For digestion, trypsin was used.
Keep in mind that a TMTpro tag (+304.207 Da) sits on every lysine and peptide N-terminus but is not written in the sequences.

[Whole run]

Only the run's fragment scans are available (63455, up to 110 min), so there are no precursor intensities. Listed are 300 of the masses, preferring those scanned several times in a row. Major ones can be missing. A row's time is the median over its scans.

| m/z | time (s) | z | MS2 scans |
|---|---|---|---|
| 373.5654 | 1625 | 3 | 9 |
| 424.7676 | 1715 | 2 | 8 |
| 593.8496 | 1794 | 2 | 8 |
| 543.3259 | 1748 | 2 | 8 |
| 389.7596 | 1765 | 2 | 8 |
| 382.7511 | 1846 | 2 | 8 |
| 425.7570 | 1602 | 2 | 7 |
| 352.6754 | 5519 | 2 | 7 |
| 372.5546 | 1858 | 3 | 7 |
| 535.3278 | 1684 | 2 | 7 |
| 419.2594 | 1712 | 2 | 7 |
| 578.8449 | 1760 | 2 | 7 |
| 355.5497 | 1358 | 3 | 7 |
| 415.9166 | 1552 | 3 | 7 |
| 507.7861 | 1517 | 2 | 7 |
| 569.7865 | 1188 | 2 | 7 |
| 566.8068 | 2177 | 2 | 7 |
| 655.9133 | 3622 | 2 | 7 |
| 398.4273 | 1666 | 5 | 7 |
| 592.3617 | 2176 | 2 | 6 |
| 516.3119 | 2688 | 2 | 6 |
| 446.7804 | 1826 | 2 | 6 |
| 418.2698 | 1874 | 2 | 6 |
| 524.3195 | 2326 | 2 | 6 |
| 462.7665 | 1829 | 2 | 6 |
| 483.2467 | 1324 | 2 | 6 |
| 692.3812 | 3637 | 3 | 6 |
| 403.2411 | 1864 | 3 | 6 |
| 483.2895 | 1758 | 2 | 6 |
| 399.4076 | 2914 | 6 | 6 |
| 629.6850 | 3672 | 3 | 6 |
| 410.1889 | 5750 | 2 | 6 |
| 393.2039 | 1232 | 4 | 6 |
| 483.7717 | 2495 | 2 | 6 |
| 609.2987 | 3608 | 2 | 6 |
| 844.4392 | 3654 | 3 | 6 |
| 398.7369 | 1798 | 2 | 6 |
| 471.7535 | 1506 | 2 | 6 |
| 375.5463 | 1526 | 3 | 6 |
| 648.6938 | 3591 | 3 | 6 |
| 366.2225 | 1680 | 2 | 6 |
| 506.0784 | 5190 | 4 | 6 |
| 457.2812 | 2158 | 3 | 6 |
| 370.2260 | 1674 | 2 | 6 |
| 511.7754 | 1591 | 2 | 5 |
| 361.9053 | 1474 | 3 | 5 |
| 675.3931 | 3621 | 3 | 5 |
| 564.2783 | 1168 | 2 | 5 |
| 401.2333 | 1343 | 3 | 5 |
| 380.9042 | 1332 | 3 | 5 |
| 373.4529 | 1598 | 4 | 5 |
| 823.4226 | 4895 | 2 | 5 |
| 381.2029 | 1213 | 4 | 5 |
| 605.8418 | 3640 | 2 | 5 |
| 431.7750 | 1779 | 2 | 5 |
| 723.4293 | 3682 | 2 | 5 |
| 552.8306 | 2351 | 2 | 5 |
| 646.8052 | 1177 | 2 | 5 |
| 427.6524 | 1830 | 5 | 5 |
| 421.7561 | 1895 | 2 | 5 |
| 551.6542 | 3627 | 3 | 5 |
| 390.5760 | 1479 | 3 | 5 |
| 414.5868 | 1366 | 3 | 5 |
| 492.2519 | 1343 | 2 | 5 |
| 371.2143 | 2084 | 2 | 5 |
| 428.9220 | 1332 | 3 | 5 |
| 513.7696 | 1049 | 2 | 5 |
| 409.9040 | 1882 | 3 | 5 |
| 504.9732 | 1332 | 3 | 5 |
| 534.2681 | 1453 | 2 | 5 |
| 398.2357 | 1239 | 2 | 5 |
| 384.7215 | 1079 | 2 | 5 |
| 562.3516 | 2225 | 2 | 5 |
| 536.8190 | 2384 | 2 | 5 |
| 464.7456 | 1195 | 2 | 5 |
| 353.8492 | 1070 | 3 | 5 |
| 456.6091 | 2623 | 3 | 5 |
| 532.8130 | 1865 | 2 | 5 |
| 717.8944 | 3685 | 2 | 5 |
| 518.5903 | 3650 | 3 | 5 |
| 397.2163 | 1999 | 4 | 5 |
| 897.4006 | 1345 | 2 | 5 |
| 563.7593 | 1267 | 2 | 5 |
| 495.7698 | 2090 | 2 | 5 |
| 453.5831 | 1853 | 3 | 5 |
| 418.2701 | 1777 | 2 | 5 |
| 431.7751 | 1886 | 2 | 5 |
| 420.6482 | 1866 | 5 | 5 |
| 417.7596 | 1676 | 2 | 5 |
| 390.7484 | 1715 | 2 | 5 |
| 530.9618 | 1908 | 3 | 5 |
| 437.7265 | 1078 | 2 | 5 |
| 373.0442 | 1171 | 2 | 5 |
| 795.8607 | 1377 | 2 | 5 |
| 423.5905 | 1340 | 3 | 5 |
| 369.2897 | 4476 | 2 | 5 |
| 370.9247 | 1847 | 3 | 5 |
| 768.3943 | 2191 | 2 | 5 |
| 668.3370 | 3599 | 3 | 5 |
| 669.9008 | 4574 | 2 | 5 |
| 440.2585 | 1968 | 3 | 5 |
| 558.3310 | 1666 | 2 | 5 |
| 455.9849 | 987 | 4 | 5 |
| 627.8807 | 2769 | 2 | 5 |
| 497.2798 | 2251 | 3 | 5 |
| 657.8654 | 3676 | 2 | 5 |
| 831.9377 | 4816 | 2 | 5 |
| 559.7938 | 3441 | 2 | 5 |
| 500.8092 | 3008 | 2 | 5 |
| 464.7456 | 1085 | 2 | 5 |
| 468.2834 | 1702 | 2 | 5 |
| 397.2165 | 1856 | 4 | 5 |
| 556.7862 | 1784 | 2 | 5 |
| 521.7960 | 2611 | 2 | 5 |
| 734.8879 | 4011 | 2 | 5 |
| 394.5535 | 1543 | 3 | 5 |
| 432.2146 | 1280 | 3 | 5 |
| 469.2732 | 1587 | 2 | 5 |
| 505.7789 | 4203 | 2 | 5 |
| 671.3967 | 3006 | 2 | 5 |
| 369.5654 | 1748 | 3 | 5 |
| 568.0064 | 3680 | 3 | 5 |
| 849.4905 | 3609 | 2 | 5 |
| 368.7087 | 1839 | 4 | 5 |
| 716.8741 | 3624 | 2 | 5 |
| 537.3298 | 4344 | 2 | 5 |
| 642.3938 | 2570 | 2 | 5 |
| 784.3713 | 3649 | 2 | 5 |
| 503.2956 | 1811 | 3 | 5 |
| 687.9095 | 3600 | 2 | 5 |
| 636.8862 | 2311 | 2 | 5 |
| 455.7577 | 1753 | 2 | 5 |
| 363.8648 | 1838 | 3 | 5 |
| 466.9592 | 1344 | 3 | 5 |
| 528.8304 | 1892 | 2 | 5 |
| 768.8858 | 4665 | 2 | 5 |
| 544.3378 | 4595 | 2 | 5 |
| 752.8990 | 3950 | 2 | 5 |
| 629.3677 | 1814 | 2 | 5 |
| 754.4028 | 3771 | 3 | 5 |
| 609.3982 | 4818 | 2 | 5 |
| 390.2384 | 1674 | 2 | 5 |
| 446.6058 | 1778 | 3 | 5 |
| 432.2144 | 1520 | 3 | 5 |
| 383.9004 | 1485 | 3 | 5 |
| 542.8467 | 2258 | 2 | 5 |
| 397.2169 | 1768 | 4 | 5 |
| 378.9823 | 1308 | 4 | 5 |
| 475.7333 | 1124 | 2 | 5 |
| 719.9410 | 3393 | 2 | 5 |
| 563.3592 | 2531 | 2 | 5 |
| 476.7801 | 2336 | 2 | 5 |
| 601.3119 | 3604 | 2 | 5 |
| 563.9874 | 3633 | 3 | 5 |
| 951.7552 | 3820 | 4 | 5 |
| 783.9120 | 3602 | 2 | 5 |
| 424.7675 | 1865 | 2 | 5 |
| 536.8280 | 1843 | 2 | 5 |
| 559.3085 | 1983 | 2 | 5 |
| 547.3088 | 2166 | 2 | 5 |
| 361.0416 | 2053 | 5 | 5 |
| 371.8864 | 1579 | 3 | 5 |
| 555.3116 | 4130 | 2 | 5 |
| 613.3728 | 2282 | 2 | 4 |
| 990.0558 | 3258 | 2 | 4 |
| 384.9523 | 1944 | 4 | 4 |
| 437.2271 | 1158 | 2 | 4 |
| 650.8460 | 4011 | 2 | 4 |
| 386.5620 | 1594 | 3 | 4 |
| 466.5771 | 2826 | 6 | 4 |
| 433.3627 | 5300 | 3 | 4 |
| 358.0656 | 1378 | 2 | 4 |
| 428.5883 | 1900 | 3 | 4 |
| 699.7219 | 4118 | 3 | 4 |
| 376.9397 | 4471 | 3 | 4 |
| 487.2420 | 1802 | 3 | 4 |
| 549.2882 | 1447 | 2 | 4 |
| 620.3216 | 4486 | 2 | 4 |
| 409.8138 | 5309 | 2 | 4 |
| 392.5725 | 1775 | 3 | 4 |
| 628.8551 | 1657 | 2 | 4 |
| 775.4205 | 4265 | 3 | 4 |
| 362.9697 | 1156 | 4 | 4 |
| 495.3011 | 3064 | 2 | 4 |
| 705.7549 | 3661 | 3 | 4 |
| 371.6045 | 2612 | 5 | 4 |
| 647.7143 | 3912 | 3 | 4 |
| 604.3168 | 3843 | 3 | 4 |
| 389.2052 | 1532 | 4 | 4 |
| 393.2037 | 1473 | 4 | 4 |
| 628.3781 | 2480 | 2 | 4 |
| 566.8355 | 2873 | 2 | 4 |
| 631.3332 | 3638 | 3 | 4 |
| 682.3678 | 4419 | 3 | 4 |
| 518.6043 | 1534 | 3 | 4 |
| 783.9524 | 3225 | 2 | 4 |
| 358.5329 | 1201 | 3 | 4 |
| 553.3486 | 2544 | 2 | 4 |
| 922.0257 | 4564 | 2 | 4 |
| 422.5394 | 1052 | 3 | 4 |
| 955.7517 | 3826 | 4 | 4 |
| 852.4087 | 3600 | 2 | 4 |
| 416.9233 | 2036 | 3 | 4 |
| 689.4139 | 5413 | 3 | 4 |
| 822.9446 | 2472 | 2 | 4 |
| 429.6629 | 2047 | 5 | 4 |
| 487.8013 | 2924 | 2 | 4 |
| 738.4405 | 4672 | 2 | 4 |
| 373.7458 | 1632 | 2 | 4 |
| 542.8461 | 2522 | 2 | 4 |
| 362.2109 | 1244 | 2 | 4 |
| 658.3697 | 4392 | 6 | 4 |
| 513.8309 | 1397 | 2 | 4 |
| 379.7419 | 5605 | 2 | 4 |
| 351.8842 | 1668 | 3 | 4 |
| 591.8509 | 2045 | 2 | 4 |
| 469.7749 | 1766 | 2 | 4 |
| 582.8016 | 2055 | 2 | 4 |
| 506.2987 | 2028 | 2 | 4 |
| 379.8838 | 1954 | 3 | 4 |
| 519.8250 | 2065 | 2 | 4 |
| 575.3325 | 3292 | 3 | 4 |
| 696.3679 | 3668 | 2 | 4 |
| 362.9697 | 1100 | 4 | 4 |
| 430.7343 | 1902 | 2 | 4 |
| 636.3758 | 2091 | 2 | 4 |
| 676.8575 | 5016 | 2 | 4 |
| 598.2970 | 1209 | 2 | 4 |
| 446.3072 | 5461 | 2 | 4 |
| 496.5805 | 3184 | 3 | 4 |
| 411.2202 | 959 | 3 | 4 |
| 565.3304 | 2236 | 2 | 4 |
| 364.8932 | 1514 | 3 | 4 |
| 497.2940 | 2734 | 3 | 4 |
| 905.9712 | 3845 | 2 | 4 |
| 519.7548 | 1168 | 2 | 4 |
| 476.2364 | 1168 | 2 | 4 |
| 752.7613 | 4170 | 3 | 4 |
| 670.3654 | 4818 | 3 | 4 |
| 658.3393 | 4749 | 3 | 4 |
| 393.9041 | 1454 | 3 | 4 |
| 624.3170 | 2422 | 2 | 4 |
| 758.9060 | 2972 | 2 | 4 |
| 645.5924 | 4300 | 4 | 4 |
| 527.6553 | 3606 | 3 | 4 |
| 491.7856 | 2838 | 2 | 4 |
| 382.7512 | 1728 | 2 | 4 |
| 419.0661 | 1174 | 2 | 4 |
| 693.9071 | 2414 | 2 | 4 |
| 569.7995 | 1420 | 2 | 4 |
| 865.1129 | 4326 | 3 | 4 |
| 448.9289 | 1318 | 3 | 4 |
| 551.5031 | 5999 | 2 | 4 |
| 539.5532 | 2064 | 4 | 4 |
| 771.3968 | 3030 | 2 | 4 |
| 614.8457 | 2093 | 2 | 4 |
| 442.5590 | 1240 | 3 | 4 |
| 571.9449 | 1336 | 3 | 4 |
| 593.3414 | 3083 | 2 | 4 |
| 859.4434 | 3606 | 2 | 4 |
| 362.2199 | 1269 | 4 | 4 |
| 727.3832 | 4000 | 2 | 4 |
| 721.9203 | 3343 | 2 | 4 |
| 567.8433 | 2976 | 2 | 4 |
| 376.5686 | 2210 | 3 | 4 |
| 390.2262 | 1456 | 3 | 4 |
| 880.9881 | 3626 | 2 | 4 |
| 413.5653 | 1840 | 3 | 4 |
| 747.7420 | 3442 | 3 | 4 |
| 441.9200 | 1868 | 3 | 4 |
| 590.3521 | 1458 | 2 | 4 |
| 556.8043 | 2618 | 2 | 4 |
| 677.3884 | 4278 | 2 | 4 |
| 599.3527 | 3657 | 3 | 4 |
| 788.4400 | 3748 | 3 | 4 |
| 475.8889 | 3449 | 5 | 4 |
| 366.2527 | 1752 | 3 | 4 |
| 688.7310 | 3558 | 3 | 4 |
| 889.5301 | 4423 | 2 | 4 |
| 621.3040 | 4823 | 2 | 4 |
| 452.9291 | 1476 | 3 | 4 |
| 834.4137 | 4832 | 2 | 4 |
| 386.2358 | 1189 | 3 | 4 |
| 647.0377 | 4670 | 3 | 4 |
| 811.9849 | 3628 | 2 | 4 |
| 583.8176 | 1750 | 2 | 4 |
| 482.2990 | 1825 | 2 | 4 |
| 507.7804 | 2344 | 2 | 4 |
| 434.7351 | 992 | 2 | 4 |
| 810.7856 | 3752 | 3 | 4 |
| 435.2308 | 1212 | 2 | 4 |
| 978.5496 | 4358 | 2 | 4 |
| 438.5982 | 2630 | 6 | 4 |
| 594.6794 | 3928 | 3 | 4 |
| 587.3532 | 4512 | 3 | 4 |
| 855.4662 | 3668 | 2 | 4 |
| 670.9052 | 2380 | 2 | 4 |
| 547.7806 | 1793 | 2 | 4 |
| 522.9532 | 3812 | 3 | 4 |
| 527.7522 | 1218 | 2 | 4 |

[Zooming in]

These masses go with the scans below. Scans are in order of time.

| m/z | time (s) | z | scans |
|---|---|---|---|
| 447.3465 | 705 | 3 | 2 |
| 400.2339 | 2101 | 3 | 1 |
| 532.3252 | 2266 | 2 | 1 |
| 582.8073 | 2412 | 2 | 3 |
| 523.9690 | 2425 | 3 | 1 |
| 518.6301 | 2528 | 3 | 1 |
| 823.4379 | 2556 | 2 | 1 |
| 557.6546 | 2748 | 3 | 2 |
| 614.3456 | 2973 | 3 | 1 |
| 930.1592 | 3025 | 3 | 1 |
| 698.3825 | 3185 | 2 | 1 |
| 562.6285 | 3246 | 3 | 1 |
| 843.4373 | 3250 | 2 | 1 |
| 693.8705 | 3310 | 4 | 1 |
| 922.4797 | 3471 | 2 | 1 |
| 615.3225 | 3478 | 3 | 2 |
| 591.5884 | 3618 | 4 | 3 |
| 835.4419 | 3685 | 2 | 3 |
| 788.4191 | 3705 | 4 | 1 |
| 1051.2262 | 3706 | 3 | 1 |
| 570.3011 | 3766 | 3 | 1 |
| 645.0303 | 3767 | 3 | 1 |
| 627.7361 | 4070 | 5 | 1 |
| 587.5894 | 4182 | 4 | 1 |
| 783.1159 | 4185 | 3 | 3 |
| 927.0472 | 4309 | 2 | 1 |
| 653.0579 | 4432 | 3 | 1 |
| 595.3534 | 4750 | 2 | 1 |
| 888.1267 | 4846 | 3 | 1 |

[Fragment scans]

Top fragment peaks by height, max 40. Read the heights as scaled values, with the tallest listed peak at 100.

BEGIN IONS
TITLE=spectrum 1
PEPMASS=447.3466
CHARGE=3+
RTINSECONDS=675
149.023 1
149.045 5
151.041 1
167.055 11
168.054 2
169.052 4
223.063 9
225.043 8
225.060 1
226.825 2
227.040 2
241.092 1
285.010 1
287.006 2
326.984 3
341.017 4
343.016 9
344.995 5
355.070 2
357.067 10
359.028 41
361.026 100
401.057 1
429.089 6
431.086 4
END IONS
Possible sequences: no peptide assigned

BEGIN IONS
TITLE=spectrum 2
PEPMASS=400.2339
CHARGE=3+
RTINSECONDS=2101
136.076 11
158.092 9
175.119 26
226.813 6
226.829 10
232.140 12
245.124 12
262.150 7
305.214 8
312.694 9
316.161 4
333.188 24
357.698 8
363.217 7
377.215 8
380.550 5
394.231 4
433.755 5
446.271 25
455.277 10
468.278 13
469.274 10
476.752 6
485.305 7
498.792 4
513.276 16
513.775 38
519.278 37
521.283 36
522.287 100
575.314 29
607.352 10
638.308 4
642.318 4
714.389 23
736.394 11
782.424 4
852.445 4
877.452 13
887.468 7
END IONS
Possible sequences:
  YRELASR, probability 99%
What each peak is:
175.12,y1
262.15,y2
333.19,y3
446.27,y4
575.31,y5
468.28,b1
312.69,b2++
377.22,b3++
433.76,b4++
469.27,b5++
158.09,y1-NH3
245.12,y2-NH3
316.16,y3-NH3
714.39,y6-NH3
357.70,y6-NH3++
607.35,b2-NH3
736.39,b3-NH3
394.23,prec-H2O+++
136.08,imm(Y)
305.21,cleaved tag

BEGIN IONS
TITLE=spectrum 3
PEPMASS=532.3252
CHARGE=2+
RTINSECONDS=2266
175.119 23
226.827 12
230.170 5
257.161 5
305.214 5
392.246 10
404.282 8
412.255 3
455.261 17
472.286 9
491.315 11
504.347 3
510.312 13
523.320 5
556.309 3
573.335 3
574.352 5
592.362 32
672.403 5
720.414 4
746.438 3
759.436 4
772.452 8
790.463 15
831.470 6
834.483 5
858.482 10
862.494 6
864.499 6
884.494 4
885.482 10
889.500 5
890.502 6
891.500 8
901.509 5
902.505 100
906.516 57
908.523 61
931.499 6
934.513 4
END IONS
Possible sequences:
  SVTPTVR, probability 99%
What each peak is:
175.12,y1
472.29,y4
573.34,y5
672.40,y6
392.25,b1
491.32,b2
592.36,b3
790.46,b5
257.16,y2-NH3
455.26,y4-NH3
556.31,y5-NH3
574.35,b3-H2O
772.45,b5-H2O
523.32,prec-H2O++
305.21,cleaved tag

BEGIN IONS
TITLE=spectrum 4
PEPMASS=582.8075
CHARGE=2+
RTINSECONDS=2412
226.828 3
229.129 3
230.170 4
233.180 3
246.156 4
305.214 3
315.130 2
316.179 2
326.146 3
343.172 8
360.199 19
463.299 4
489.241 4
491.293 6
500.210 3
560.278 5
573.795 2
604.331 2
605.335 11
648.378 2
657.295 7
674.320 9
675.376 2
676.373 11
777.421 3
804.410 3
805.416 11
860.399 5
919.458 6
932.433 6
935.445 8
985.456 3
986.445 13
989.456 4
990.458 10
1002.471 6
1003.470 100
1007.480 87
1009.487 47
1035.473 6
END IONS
Possible sequences:
  WNAENAR, probability 99%
What each peak is:
246.16,y2
360.20,y3
489.24,y4
560.28,y5
674.32,y6
491.29,b1
605.34,b2
676.37,b3
805.42,b4
919.46,b5
229.13,y2-NH3
343.17,y3-NH3
657.30,y6-NH3
463.30,a1
648.38,a3
777.42,a4
315.13,NAE internal
305.21,cleaved tag

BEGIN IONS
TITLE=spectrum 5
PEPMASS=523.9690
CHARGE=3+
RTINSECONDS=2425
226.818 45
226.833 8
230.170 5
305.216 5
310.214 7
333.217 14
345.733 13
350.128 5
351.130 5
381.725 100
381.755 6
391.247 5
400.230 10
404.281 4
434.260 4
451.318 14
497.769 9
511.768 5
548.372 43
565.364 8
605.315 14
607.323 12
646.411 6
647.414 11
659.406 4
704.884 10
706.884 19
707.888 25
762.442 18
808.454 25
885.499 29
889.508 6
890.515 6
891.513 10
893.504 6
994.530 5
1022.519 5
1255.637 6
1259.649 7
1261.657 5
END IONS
Possible sequences: none found

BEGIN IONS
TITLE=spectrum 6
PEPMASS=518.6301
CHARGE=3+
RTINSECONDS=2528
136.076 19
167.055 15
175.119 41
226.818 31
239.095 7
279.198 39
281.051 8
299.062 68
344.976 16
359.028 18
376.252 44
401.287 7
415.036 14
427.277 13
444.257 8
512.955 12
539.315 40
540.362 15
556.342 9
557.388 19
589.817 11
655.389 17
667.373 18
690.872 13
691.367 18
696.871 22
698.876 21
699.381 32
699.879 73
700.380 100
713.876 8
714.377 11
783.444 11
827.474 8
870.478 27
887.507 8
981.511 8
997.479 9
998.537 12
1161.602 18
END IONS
Possible sequences:
  AYQSQDIIRR, probability 99%
What each peak is:
175.12,y1
557.39,y4
279.20,y4++
887.51,y7
444.26,y7++
589.82,y9++
376.25,b1
539.32,b2
667.37,b3
427.28,y3-NH3
540.36,y4-NH3
655.39,y5-NH3
783.44,y6-NH3
870.48,y7-NH3
998.54,y8-NH3
1161.60,y9-NH3
512.96,prec-NH3+++
136.08,imm(Y)

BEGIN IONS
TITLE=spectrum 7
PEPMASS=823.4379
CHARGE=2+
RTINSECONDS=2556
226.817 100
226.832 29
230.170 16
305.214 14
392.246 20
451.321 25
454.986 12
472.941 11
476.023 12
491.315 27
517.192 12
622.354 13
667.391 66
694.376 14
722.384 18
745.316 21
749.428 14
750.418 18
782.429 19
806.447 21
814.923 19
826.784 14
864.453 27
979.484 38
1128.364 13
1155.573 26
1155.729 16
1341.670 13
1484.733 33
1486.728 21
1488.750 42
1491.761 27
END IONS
Possible sequences:
  SVMQNN[Deamidated]SEK, probability 99%
What each peak is:
451.32,y1
667.39,y3
782.43,y4
1155.57,y7
392.25,b1
491.32,b2
622.35,b3
750.42,b4
864.45,b5
979.48,b6
814.92,prec-NH3++
305.21,cleaved tag

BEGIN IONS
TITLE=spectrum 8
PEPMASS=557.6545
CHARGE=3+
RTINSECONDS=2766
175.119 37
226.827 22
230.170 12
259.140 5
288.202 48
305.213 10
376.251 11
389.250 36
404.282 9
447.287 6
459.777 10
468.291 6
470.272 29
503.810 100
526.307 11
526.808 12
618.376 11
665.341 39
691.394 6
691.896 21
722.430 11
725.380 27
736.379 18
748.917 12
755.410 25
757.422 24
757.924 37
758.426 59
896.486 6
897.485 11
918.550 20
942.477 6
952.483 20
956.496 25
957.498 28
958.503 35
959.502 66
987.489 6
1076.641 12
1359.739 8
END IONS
Possible sequences:
  ASSDAPVLRPPTR, probability 90%
What each peak is:
175.12,y1
470.27,y4
468.29,y8++
503.81,y9++
376.25,b1
665.34,b4
736.38,b5
748.92,b12++
259.14,y2-NH3
722.43,y6-NH3
918.55,y8-NH3
459.78,y8-NH3++
305.21,cleaved tag

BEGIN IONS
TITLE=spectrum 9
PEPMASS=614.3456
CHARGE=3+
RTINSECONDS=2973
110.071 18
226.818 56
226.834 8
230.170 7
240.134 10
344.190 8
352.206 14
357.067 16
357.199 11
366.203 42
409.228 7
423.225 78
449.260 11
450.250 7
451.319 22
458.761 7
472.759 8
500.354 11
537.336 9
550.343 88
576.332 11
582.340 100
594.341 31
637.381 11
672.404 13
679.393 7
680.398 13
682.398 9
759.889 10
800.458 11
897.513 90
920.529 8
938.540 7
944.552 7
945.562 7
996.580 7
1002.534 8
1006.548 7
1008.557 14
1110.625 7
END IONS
Possible sequences:
  STTHNVPQGDLVLR, probability 99%
What each peak is:
500.35,y4
672.40,y6
800.46,y7
897.51,y8
449.26,y8++
996.58,y9
1110.63,y10
450.25,y12+++
594.34,b3
366.20,b4++
423.23,b5++
472.76,b6++
576.33,b3-H2O
357.20,b4-H2O++
110.07,imm(H)

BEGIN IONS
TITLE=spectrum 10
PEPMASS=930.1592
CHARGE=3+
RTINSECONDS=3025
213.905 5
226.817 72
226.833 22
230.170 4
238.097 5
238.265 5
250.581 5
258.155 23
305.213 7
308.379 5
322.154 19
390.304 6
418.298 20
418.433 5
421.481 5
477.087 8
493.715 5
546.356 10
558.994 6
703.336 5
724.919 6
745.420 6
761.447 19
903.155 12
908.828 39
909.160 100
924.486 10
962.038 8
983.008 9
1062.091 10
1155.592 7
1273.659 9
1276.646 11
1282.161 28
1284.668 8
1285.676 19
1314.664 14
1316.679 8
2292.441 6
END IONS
Possible sequences:
  IQSQPSSEDKTIVTQTDM[Oxidation]R, probability 90%
What each peak is:
322.15,y2
418.30,b1
546.36,b2
761.45,b4
962.04,b12++
1062.09,b14++
258.16,y2-CH4SO
703.34,y6-CH4SO
390.30,a1
908.83,prec-CH4SO+++
924.49,prec-NH3+++
305.21,cleaved tag
909.16,prec-CH4SO+++ iso1

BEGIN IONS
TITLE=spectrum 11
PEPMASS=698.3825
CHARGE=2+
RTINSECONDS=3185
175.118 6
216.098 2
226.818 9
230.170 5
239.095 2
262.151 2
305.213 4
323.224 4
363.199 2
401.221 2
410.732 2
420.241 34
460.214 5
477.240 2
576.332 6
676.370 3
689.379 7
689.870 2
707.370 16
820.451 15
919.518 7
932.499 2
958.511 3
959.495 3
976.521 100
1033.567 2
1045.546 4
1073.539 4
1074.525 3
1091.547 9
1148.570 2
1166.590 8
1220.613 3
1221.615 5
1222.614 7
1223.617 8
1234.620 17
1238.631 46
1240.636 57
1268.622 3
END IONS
Possible sequences:
  N[Deamidated]GVMIVNTSR, probability 99%
What each peak is:
175.12,y1
262.15,y2
363.20,y3
477.24,y4
976.52,y9
420.24,b1
576.33,b3
707.37,b4
820.45,b5
919.52,b6
1033.57,b7
460.21,y4-NH3
958.51,y9-H2O
959.50,y9-NH3
689.38,prec-H2O++
689.87,prec-NH3++
216.10,NT internal
401.22,GVMI internal
305.21,cleaved tag

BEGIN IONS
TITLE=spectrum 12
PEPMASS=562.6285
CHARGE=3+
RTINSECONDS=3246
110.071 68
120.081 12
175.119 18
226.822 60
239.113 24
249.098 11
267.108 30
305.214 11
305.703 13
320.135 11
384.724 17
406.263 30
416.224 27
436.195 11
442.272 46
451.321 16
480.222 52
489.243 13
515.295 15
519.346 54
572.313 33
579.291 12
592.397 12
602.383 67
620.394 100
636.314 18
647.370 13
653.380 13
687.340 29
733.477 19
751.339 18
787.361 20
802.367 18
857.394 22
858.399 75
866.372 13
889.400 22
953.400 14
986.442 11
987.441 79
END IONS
Possible sequences:
  TLTISDN[Deamidated]GVGM[Oxidation]TR, probability 99%
What each peak is:
175.12,y1
480.22,y4
579.29,y5
636.31,y6
751.34,y7
866.37,y8
953.40,y9
406.26,b1
519.35,b2
620.39,b3
733.48,b4
416.22,y4-CH4SO
515.30,y5-CH4SO
572.31,y6-CH4SO
687.34,y7-CH4SO
802.37,y8-CH4SO
889.40,y9-CH4SO
602.38,b3-H2O
592.40,a3
305.21,cleaved tag

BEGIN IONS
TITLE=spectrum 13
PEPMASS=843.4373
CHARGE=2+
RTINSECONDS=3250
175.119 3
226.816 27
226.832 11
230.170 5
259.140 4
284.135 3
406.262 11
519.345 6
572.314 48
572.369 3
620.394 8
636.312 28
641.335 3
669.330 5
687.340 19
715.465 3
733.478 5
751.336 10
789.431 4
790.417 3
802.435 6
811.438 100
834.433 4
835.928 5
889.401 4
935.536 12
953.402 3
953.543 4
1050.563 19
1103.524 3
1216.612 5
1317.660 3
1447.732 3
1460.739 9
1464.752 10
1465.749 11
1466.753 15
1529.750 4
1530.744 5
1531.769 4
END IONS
The same neutral mass as scan 12, in a different charge state and at about the same time. Shared peaks include scan 12's b1, b2, b3, b4, y1, y6, y7 and y9.
Possible sequences:
  TLTISDN[Deamidated]GVGM[Oxidation]TR, probability 99%
What each peak is:
175.12,y1
636.31,y6
751.34,y7
953.40,y9
406.26,b1
519.35,b2
620.39,b3
733.48,b4
935.54,b6
1050.56,b7
259.14,y2-NH3
572.31,y6-CH4SO
687.34,y7-CH4SO
889.40,y9-CH4SO
1216.61,y12-CH4SO
715.47,b4-H2O
811.44,prec-CH4SO++
834.43,prec-H2O++

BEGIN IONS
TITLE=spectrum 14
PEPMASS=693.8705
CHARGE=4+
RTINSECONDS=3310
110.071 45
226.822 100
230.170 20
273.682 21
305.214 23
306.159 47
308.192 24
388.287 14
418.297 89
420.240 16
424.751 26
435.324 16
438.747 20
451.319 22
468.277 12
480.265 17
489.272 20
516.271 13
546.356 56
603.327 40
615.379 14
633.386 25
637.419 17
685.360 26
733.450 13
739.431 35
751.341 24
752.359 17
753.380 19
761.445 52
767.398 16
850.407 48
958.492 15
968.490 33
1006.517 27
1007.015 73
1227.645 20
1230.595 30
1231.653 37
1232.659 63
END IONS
Relative to scan 10, the neutral mass is about 16.00 Da lighter. The peaks in common include scan 10's b1, b2 and b4. Shifted by that mass: scan 10's y2 to 306.16.
Possible sequences:
  IQSQPSSEDKTIVTQTDMR, probability 90%
What each peak is:
306.16,y2
751.34,y6
850.41,y7
1006.52,y15++
418.30,b1
546.36,b2
633.39,b3
761.45,b4
615.38,b3-H2O
733.45,a4
305.21,cleaved tag

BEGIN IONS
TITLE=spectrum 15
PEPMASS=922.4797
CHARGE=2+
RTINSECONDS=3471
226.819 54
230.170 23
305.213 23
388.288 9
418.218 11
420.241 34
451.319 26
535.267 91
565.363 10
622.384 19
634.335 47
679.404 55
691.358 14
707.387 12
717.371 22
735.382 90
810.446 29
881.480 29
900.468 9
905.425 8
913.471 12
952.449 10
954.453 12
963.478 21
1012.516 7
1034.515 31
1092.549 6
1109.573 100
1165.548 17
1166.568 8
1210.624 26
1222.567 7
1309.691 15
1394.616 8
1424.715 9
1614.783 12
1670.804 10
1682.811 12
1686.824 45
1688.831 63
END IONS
Possible sequences:
  DDVTPMAMGGNK, probability 99%
What each peak is:
451.32,y1
565.36,y2
622.38,y3
679.40,y4
810.45,y5
881.48,y6
1012.52,y7
1109.57,y8
1210.62,y9
1309.69,y10
1424.72,y11
420.24,b1
535.27,b2
634.34,b3
735.38,b4
963.48,b6
1034.52,b7
1165.55,b8
1222.57,b9
1092.55,y8-NH3
717.37,b4-H2O
707.39,a4
913.47,prec-H2O++
305.21,cleaved tag

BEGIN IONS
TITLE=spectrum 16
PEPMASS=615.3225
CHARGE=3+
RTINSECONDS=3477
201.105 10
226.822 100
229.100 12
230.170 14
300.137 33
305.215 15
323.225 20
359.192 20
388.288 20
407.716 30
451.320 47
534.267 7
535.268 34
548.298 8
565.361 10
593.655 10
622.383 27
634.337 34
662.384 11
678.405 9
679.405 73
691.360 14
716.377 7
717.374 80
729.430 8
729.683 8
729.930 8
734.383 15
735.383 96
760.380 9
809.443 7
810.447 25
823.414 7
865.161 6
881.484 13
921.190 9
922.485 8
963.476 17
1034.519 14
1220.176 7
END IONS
Same neutral mass as scan 15, in a different charge state and at about the same time. Shared peaks include scan 15's b6, b7, y1, y2, y3, y4, y5 and y6.
Possible sequences:
  DDVTPMAMGGNK, probability 99%
What each peak is:
451.32,y1
565.36,y2
622.38,y3
679.41,y4
810.45,y5
881.48,y6
535.27,b2
634.34,b3
735.38,b4
963.48,b6
1034.52,b7
662.38,y4-NH3
717.37,b4-H2O
922.49,prec++
201.11,PM-CO internal
229.10,PM internal
300.14,PMA internal
305.22,cleaved tag

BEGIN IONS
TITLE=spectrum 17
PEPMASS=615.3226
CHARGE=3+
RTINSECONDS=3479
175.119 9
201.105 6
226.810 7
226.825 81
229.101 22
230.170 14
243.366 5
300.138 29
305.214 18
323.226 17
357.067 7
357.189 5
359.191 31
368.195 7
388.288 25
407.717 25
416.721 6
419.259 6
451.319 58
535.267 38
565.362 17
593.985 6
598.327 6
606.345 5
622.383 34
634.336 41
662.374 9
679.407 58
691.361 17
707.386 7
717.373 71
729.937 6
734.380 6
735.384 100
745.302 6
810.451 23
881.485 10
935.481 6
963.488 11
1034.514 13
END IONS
The same precursor as scan 16 and at about the same time. The peaks in common include that scan's b4, b7, y1, y2, y3, y4, y5 and y6.
Possible sequences:
  DDVTPMAMGGNK, probability 99%
What each peak is:
451.32,y1
565.36,y2
622.38,y3
679.41,y4
810.45,y5
881.49,y6
535.27,b2
634.34,b3
735.38,b4
1034.51,b7
662.37,y4-NH3
717.37,b4-H2O
606.35,a3
707.39,a4
201.11,PM-CO internal
229.10,PM internal
300.14,PMA internal
305.21,cleaved tag

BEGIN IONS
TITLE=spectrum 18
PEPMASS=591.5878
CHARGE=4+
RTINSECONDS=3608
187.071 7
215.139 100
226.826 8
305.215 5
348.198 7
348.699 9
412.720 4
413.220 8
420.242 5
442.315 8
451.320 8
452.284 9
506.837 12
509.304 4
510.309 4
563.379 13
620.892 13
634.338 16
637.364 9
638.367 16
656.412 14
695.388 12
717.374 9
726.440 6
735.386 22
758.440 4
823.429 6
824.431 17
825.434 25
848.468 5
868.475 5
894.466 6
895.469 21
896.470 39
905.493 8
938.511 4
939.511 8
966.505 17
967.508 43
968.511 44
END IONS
Possible sequences:
  DVDTLGM[Oxidation]ADIEKK, probability 99%
What each peak is:
451.32,y1
442.32,y2++
506.84,y3++
563.38,y4++
620.89,y5++
656.41,y6++
758.44,y8++
420.24,b1
634.34,b3
735.39,b4
848.47,b5
905.49,b6
726.44,y8-CH4SO++
717.37,b4-H2O
305.22,cleaved tag

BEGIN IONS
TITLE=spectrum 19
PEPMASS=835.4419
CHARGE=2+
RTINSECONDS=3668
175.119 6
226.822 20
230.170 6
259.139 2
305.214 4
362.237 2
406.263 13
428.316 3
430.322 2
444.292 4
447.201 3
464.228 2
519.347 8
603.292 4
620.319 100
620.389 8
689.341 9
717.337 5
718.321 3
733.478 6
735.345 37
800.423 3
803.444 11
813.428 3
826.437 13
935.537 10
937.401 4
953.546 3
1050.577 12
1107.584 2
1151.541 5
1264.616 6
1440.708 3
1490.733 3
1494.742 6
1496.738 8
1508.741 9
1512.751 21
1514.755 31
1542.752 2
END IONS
Relative to scan 13, the neutral mass is about 15.99 Da lighter. The peaks in common include scan 13's b1, b2, b3, b4, b6 and y1. Shifted by that mass: scan 13's y6 to 620.32, y7 to 735.35, y9 to 937.40.
Possible sequences:
  TLTISDN[Deamidated]GVGMTR, probability 99%
What each peak is:
175.12,y1
464.23,y4
620.32,y6
735.35,y7
937.40,y9
1151.54,y11
1264.62,y12
406.26,b1
519.35,b2
620.39,b3
733.48,b4
935.54,b6
1107.58,b8
259.14,y2-NH3
447.20,y4-NH3
603.29,y6-NH3
717.34,y7-H2O
718.32,y7-NH3
826.44,prec-H2O++
305.21,cleaved tag

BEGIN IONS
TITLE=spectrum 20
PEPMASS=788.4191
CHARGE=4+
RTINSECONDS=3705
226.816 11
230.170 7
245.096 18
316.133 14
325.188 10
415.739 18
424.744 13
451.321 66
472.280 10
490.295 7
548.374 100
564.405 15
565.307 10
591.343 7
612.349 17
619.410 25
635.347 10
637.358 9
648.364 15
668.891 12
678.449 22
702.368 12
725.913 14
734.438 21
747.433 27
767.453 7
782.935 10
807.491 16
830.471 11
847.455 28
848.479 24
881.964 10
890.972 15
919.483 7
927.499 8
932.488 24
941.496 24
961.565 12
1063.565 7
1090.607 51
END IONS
Possible sequences:
  QGEGKDLNNESTPM[Oxidation]AFENIK, probability 99%
What each peak is:
451.32,y1
564.41,y2
678.45,y3
807.49,y4
635.35,y8++
490.30,b2
612.35,b6++
668.89,b7++
725.91,b8++
782.94,b9++
847.46,b10++
890.97,b11++
941.50,b12++
472.28,b2-H2O
881.96,b11-H2O++
932.49,b12-H2O++
591.34,a3
245.10,PM[Oxidation] internal
316.13,PM[Oxidation]A internal
Likely co-fragmented peptide: ANTGVTLEPINSQNAPK (3+), giving y2 548.37, y3 619.41, b4 648.36, b5 747.43, b6 848.48, b7 961.57, b8 1090.61

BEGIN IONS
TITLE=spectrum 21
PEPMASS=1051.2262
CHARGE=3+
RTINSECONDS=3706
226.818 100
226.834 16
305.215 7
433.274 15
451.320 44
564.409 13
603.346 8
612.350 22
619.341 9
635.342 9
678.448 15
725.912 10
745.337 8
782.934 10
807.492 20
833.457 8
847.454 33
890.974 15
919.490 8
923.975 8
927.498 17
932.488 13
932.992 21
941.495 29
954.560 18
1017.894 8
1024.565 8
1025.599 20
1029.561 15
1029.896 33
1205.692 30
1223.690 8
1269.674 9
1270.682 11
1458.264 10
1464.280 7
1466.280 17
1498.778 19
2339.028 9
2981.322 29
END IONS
Possible sequences:
  QGEGKDLNNESTPM[Oxidation]AFENIK as its M+1 isotope, probability 85%
  QGEGKDLNNESTP[Oxidation]MAFENIK as its M+1 isotope, probability 10%
Too few site-determining ions to place the modification firmly.
What each peak is for the first candidate:
451.32,y1
564.41,y2
678.45,y3
807.49,y4
954.56,y5
1025.60,y6
1269.67,y8
635.34,y8++
433.27,b1
619.34,b3
1223.69,b6
612.35,b6++
725.91,b8++
782.93,b9++
847.45,b10++
890.97,b11++
941.50,b12++
1205.69,b6-H2O
603.35,b6-H2O++
932.49,b12-H2O++
932.99,b12-NH3++
1029.56,prec-CH4SO+++
305.22,cleaved tag
1029.90,prec-CH4SO+++ iso1
1270.68,y8 iso1

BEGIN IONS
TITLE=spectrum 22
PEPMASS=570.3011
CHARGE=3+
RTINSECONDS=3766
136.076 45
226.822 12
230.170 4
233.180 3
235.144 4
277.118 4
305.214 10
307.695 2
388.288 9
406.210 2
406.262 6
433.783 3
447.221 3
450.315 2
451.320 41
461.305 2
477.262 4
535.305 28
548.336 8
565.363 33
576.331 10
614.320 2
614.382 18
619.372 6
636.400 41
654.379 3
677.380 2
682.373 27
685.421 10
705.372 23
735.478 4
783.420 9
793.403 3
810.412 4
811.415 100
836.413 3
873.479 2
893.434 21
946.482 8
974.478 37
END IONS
Possible sequences:
  DGVEMGMAYK, probability 99%
What each peak is:
451.32,y1
614.38,y2
307.70,y2++
685.42,y3
873.48,y5
477.26,b2
576.33,b3
705.37,b4
836.41,b5
893.43,b6
548.34,a3
677.38,a4
136.08,imm(Y)
305.21,cleaved tag
Likely co-fragmented peptide: TEFEYVANK (3+), giving b2 535.31, y2 565.36, y3 636.40, b3 682.37, b4 811.42, b5 974.48

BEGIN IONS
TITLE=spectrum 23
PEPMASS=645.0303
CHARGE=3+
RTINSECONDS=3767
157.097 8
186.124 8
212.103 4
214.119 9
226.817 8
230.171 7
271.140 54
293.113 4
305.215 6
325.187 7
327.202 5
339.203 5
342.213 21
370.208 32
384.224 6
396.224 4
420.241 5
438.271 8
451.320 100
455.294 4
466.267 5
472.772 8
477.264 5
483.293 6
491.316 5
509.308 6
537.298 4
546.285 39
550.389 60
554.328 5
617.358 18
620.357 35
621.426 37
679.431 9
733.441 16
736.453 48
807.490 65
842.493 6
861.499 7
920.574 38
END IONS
Possible sequences:
  SVELQTEYEVK, probability 99%
What each peak is:
451.32,y1
550.39,y2
679.43,y3
842.49,y4
491.32,b2
620.36,b3
733.44,b4
861.50,b5
477.26,y5-H2O++
305.22,cleaved tag

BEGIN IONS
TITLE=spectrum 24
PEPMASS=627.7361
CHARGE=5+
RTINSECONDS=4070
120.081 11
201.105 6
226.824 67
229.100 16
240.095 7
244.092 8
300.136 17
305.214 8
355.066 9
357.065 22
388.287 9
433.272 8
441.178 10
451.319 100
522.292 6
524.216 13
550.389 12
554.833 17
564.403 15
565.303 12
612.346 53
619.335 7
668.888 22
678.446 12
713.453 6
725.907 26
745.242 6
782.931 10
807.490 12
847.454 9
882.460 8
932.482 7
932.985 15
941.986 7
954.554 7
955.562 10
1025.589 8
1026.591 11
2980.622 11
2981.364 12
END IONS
Compared with scan 20, this peptide measures about 16.00 Da lighter. Shared peaks include scan 20's b7++, b8++, b9++, b10++, y1, y2, y3 and y4.
Possible sequences:
  QGEGKDLNNESTPMAFENIK, probability 99%
What each peak is:
451.32,y1
564.40,y2
678.45,y3
807.49,y4
954.55,y5
1025.59,y6
882.46,y18+++
433.27,b1
619.34,b3
554.83,b5++
612.35,b6++
668.89,b7++
725.91,b8++
782.93,b9++
847.45,b10++
932.48,b12-H2O++
932.99,b12-NH3++
201.11,PM-CO internal
229.10,PM internal
244.09,NE internal
300.14,PMA internal
120.08,imm(F)
305.21,cleaved tag

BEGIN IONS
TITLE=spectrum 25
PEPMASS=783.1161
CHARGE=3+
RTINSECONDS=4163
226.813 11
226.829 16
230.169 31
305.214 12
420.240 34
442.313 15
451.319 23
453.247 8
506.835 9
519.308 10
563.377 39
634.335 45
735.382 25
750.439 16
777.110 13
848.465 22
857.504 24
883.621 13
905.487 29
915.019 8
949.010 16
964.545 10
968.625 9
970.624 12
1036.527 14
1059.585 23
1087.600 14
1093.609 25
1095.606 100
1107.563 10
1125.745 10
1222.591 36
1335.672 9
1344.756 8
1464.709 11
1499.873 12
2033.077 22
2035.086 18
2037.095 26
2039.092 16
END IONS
Relative to scan 18, this peptide measures about 16.00 Da lighter. The peaks in common include scan 18's b3, b4, b5, b6, y1, y2++, y3++ and y4++. Moved by the same mass, divided by the ion's charge: that scan's y8++ to 750.44.
Possible sequences:
  DVDTLGMADIEKK, probability 99%
What each peak is:
451.32,y1
883.62,y2
442.31,y2++
506.84,y3++
1125.75,y4
563.38,y4++
1499.87,y8
750.44,y8++
857.50,y10++
915.02,y11++
964.55,y12++
420.24,b1
519.31,b2
634.34,b3
735.38,b4
848.47,b5
905.49,b6
1036.53,b7
1107.56,b8
1222.59,b9
1335.67,b10
1464.71,b11
949.01,b12++
777.11,prec-H2O+++
305.21,cleaved tag

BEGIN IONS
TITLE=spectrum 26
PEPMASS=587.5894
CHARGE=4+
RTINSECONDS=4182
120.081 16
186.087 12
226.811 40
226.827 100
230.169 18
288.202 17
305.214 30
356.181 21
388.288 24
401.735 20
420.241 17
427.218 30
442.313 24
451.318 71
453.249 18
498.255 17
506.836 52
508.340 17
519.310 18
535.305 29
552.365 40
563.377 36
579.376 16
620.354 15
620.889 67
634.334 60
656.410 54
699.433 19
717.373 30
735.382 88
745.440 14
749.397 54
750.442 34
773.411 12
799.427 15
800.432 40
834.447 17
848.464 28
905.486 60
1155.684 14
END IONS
Same neutral mass as scan 25, in a different charge state and at about the same time. Recurring here: that scan's b4, b5, b6, y1, y2++, y3++, y4++ and y8++.
Possible sequences:
  DVDTLGMADIEKK, probability 99%
What each peak is:
451.32,y1
442.31,y2++
506.84,y3++
563.38,y4++
620.89,y5++
656.41,y6++
750.44,y8++
420.24,b1
519.31,b2
634.33,b3
735.38,b4
848.46,b5
905.49,b6
717.37,b4-H2O
305.21,cleaved tag

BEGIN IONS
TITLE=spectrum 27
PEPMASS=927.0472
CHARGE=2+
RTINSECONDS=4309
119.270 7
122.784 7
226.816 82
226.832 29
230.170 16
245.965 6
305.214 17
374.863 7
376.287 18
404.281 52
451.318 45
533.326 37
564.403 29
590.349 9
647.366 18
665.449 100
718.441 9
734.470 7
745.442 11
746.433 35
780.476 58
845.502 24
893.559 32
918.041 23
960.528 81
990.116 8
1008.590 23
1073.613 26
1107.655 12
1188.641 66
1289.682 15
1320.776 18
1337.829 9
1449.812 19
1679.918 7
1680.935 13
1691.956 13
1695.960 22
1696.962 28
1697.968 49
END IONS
Possible sequences:
  VEGGVVDLN[Deamidated]TLK, probability 99%
What each peak is:
451.32,y1
564.40,y2
665.45,y3
780.48,y4
893.56,y5
1008.59,y6
1107.66,y7
1320.78,y10
1449.81,y11
404.28,b1
533.33,b2
590.35,b3
647.37,b4
746.43,b5
845.50,b6
960.53,b7
1073.61,b8
1188.64,b9
1289.68,b10
376.29,a1
718.44,a5
918.04,prec-H2O++
305.21,cleaved tag

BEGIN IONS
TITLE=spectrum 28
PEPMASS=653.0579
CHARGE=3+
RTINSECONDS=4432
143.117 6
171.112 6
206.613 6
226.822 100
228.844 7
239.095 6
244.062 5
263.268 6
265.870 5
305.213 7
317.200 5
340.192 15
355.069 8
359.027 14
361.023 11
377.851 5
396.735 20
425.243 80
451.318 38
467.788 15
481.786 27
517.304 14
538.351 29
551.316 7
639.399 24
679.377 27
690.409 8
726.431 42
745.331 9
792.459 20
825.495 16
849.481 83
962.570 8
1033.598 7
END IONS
Possible sequences:
  VM[Oxidation]AGLGIAVVSTSK, probability 99%
What each peak is:
451.32,y1
538.35,y2
639.40,y3
726.43,y4
825.50,y5
551.32,b2
679.38,b4
792.46,b5
849.48,b6
962.57,b7
1033.60,b8
143.12,GL-CO internal
171.11,GL internal
305.21,cleaved tag

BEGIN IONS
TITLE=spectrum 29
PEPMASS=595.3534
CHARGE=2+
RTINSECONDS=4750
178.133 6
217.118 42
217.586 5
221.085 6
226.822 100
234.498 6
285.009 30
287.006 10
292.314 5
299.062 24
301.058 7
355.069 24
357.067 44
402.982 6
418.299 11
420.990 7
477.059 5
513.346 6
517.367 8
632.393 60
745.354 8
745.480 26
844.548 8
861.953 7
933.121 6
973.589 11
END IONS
Possible sequences:
  LVDIVEPT, probability 99%
What each peak is:
217.12,y2
418.30,b1
517.37,b2
632.39,b3
745.48,b4
844.55,b5
973.59,b6

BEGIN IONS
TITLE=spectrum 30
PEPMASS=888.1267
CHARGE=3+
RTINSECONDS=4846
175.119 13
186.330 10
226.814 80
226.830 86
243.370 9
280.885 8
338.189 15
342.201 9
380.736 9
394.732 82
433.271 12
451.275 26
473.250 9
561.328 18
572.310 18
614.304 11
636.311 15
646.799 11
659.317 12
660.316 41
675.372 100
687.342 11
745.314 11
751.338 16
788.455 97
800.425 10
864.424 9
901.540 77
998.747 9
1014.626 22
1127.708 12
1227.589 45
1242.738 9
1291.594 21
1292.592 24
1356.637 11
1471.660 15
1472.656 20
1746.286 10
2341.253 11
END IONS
Possible sequences:
  QGANLLLLDEPTNDLDVNTM[Oxidation]R, probability 99%
What each peak is:
175.12,y1
636.31,y5
751.34,y6
864.42,y7
1291.59,y11
433.27,b1
561.33,b3
675.37,b4
788.46,b5
901.54,b6
1014.63,b7
1127.71,b8
1242.74,b9
572.31,y5-CH4SO
687.34,y6-CH4SO
800.43,y7-CH4SO
1227.59,y11-CH4SO
1356.64,y12-CH4SO
1471.66,y13-CH4SO
342.20,LLD internal
1292.59,y11 iso1
1472.66,y13-CH4SO iso1

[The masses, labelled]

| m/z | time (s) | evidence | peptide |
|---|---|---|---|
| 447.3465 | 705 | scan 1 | unknown |
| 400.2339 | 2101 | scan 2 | YRELASR |
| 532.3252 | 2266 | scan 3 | SVTPTVR |
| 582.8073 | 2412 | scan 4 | WNAENAR |
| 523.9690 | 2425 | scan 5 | unknown |
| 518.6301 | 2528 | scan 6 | AYQSQDIIRR |
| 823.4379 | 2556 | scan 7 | SVMQNN[Deamidated]SEK |
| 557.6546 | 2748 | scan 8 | ASSDAPVLRPPTR |
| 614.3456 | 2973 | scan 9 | STTHNVPQGDLVLR |
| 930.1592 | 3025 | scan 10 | IQSQPSSEDKTIVTQTDM[Oxidation]R |
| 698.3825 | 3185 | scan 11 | N[Deamidated]GVMIVNTSR |
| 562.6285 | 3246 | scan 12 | TLTISDN[Deamidated]GVGM[Oxidation]TR |
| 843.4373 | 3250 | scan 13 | TLTISDN[Deamidated]GVGM[Oxidation]TR |
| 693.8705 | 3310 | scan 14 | IQSQPSSEDKTIVTQTDMR |
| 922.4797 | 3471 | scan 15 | DDVTPMAMGGNK |
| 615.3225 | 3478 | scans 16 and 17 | DDVTPMAMGGNK |
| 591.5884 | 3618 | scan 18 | DVDTLGM[Oxidation]ADIEKK |
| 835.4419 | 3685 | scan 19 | TLTISDN[Deamidated]GVGMTR |
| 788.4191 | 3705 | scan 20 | QGEGKDLNNESTPM[Oxidation]AFENIK |
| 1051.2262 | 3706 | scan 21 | QGEGKDLNNESTPM[Oxidation]AFENIK as its M+1 isotope (site uncertain) |
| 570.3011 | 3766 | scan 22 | DGVEMGMAYK |
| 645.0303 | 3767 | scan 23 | SVELQTEYEVK |
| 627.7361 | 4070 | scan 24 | QGEGKDLNNESTPMAFENIK |
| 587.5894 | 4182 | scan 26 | DVDTLGMADIEKK |
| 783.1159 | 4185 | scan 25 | DVDTLGMADIEKK |
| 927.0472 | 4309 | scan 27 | VEGGVVDLN[Deamidated]TLK |
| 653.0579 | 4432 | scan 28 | VM[Oxidation]AGLGIAVVSTSK |
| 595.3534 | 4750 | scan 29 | LVDIVEPT |
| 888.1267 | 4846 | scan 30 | QGANLLLLDEPTNDLDVNTM[Oxidation]R |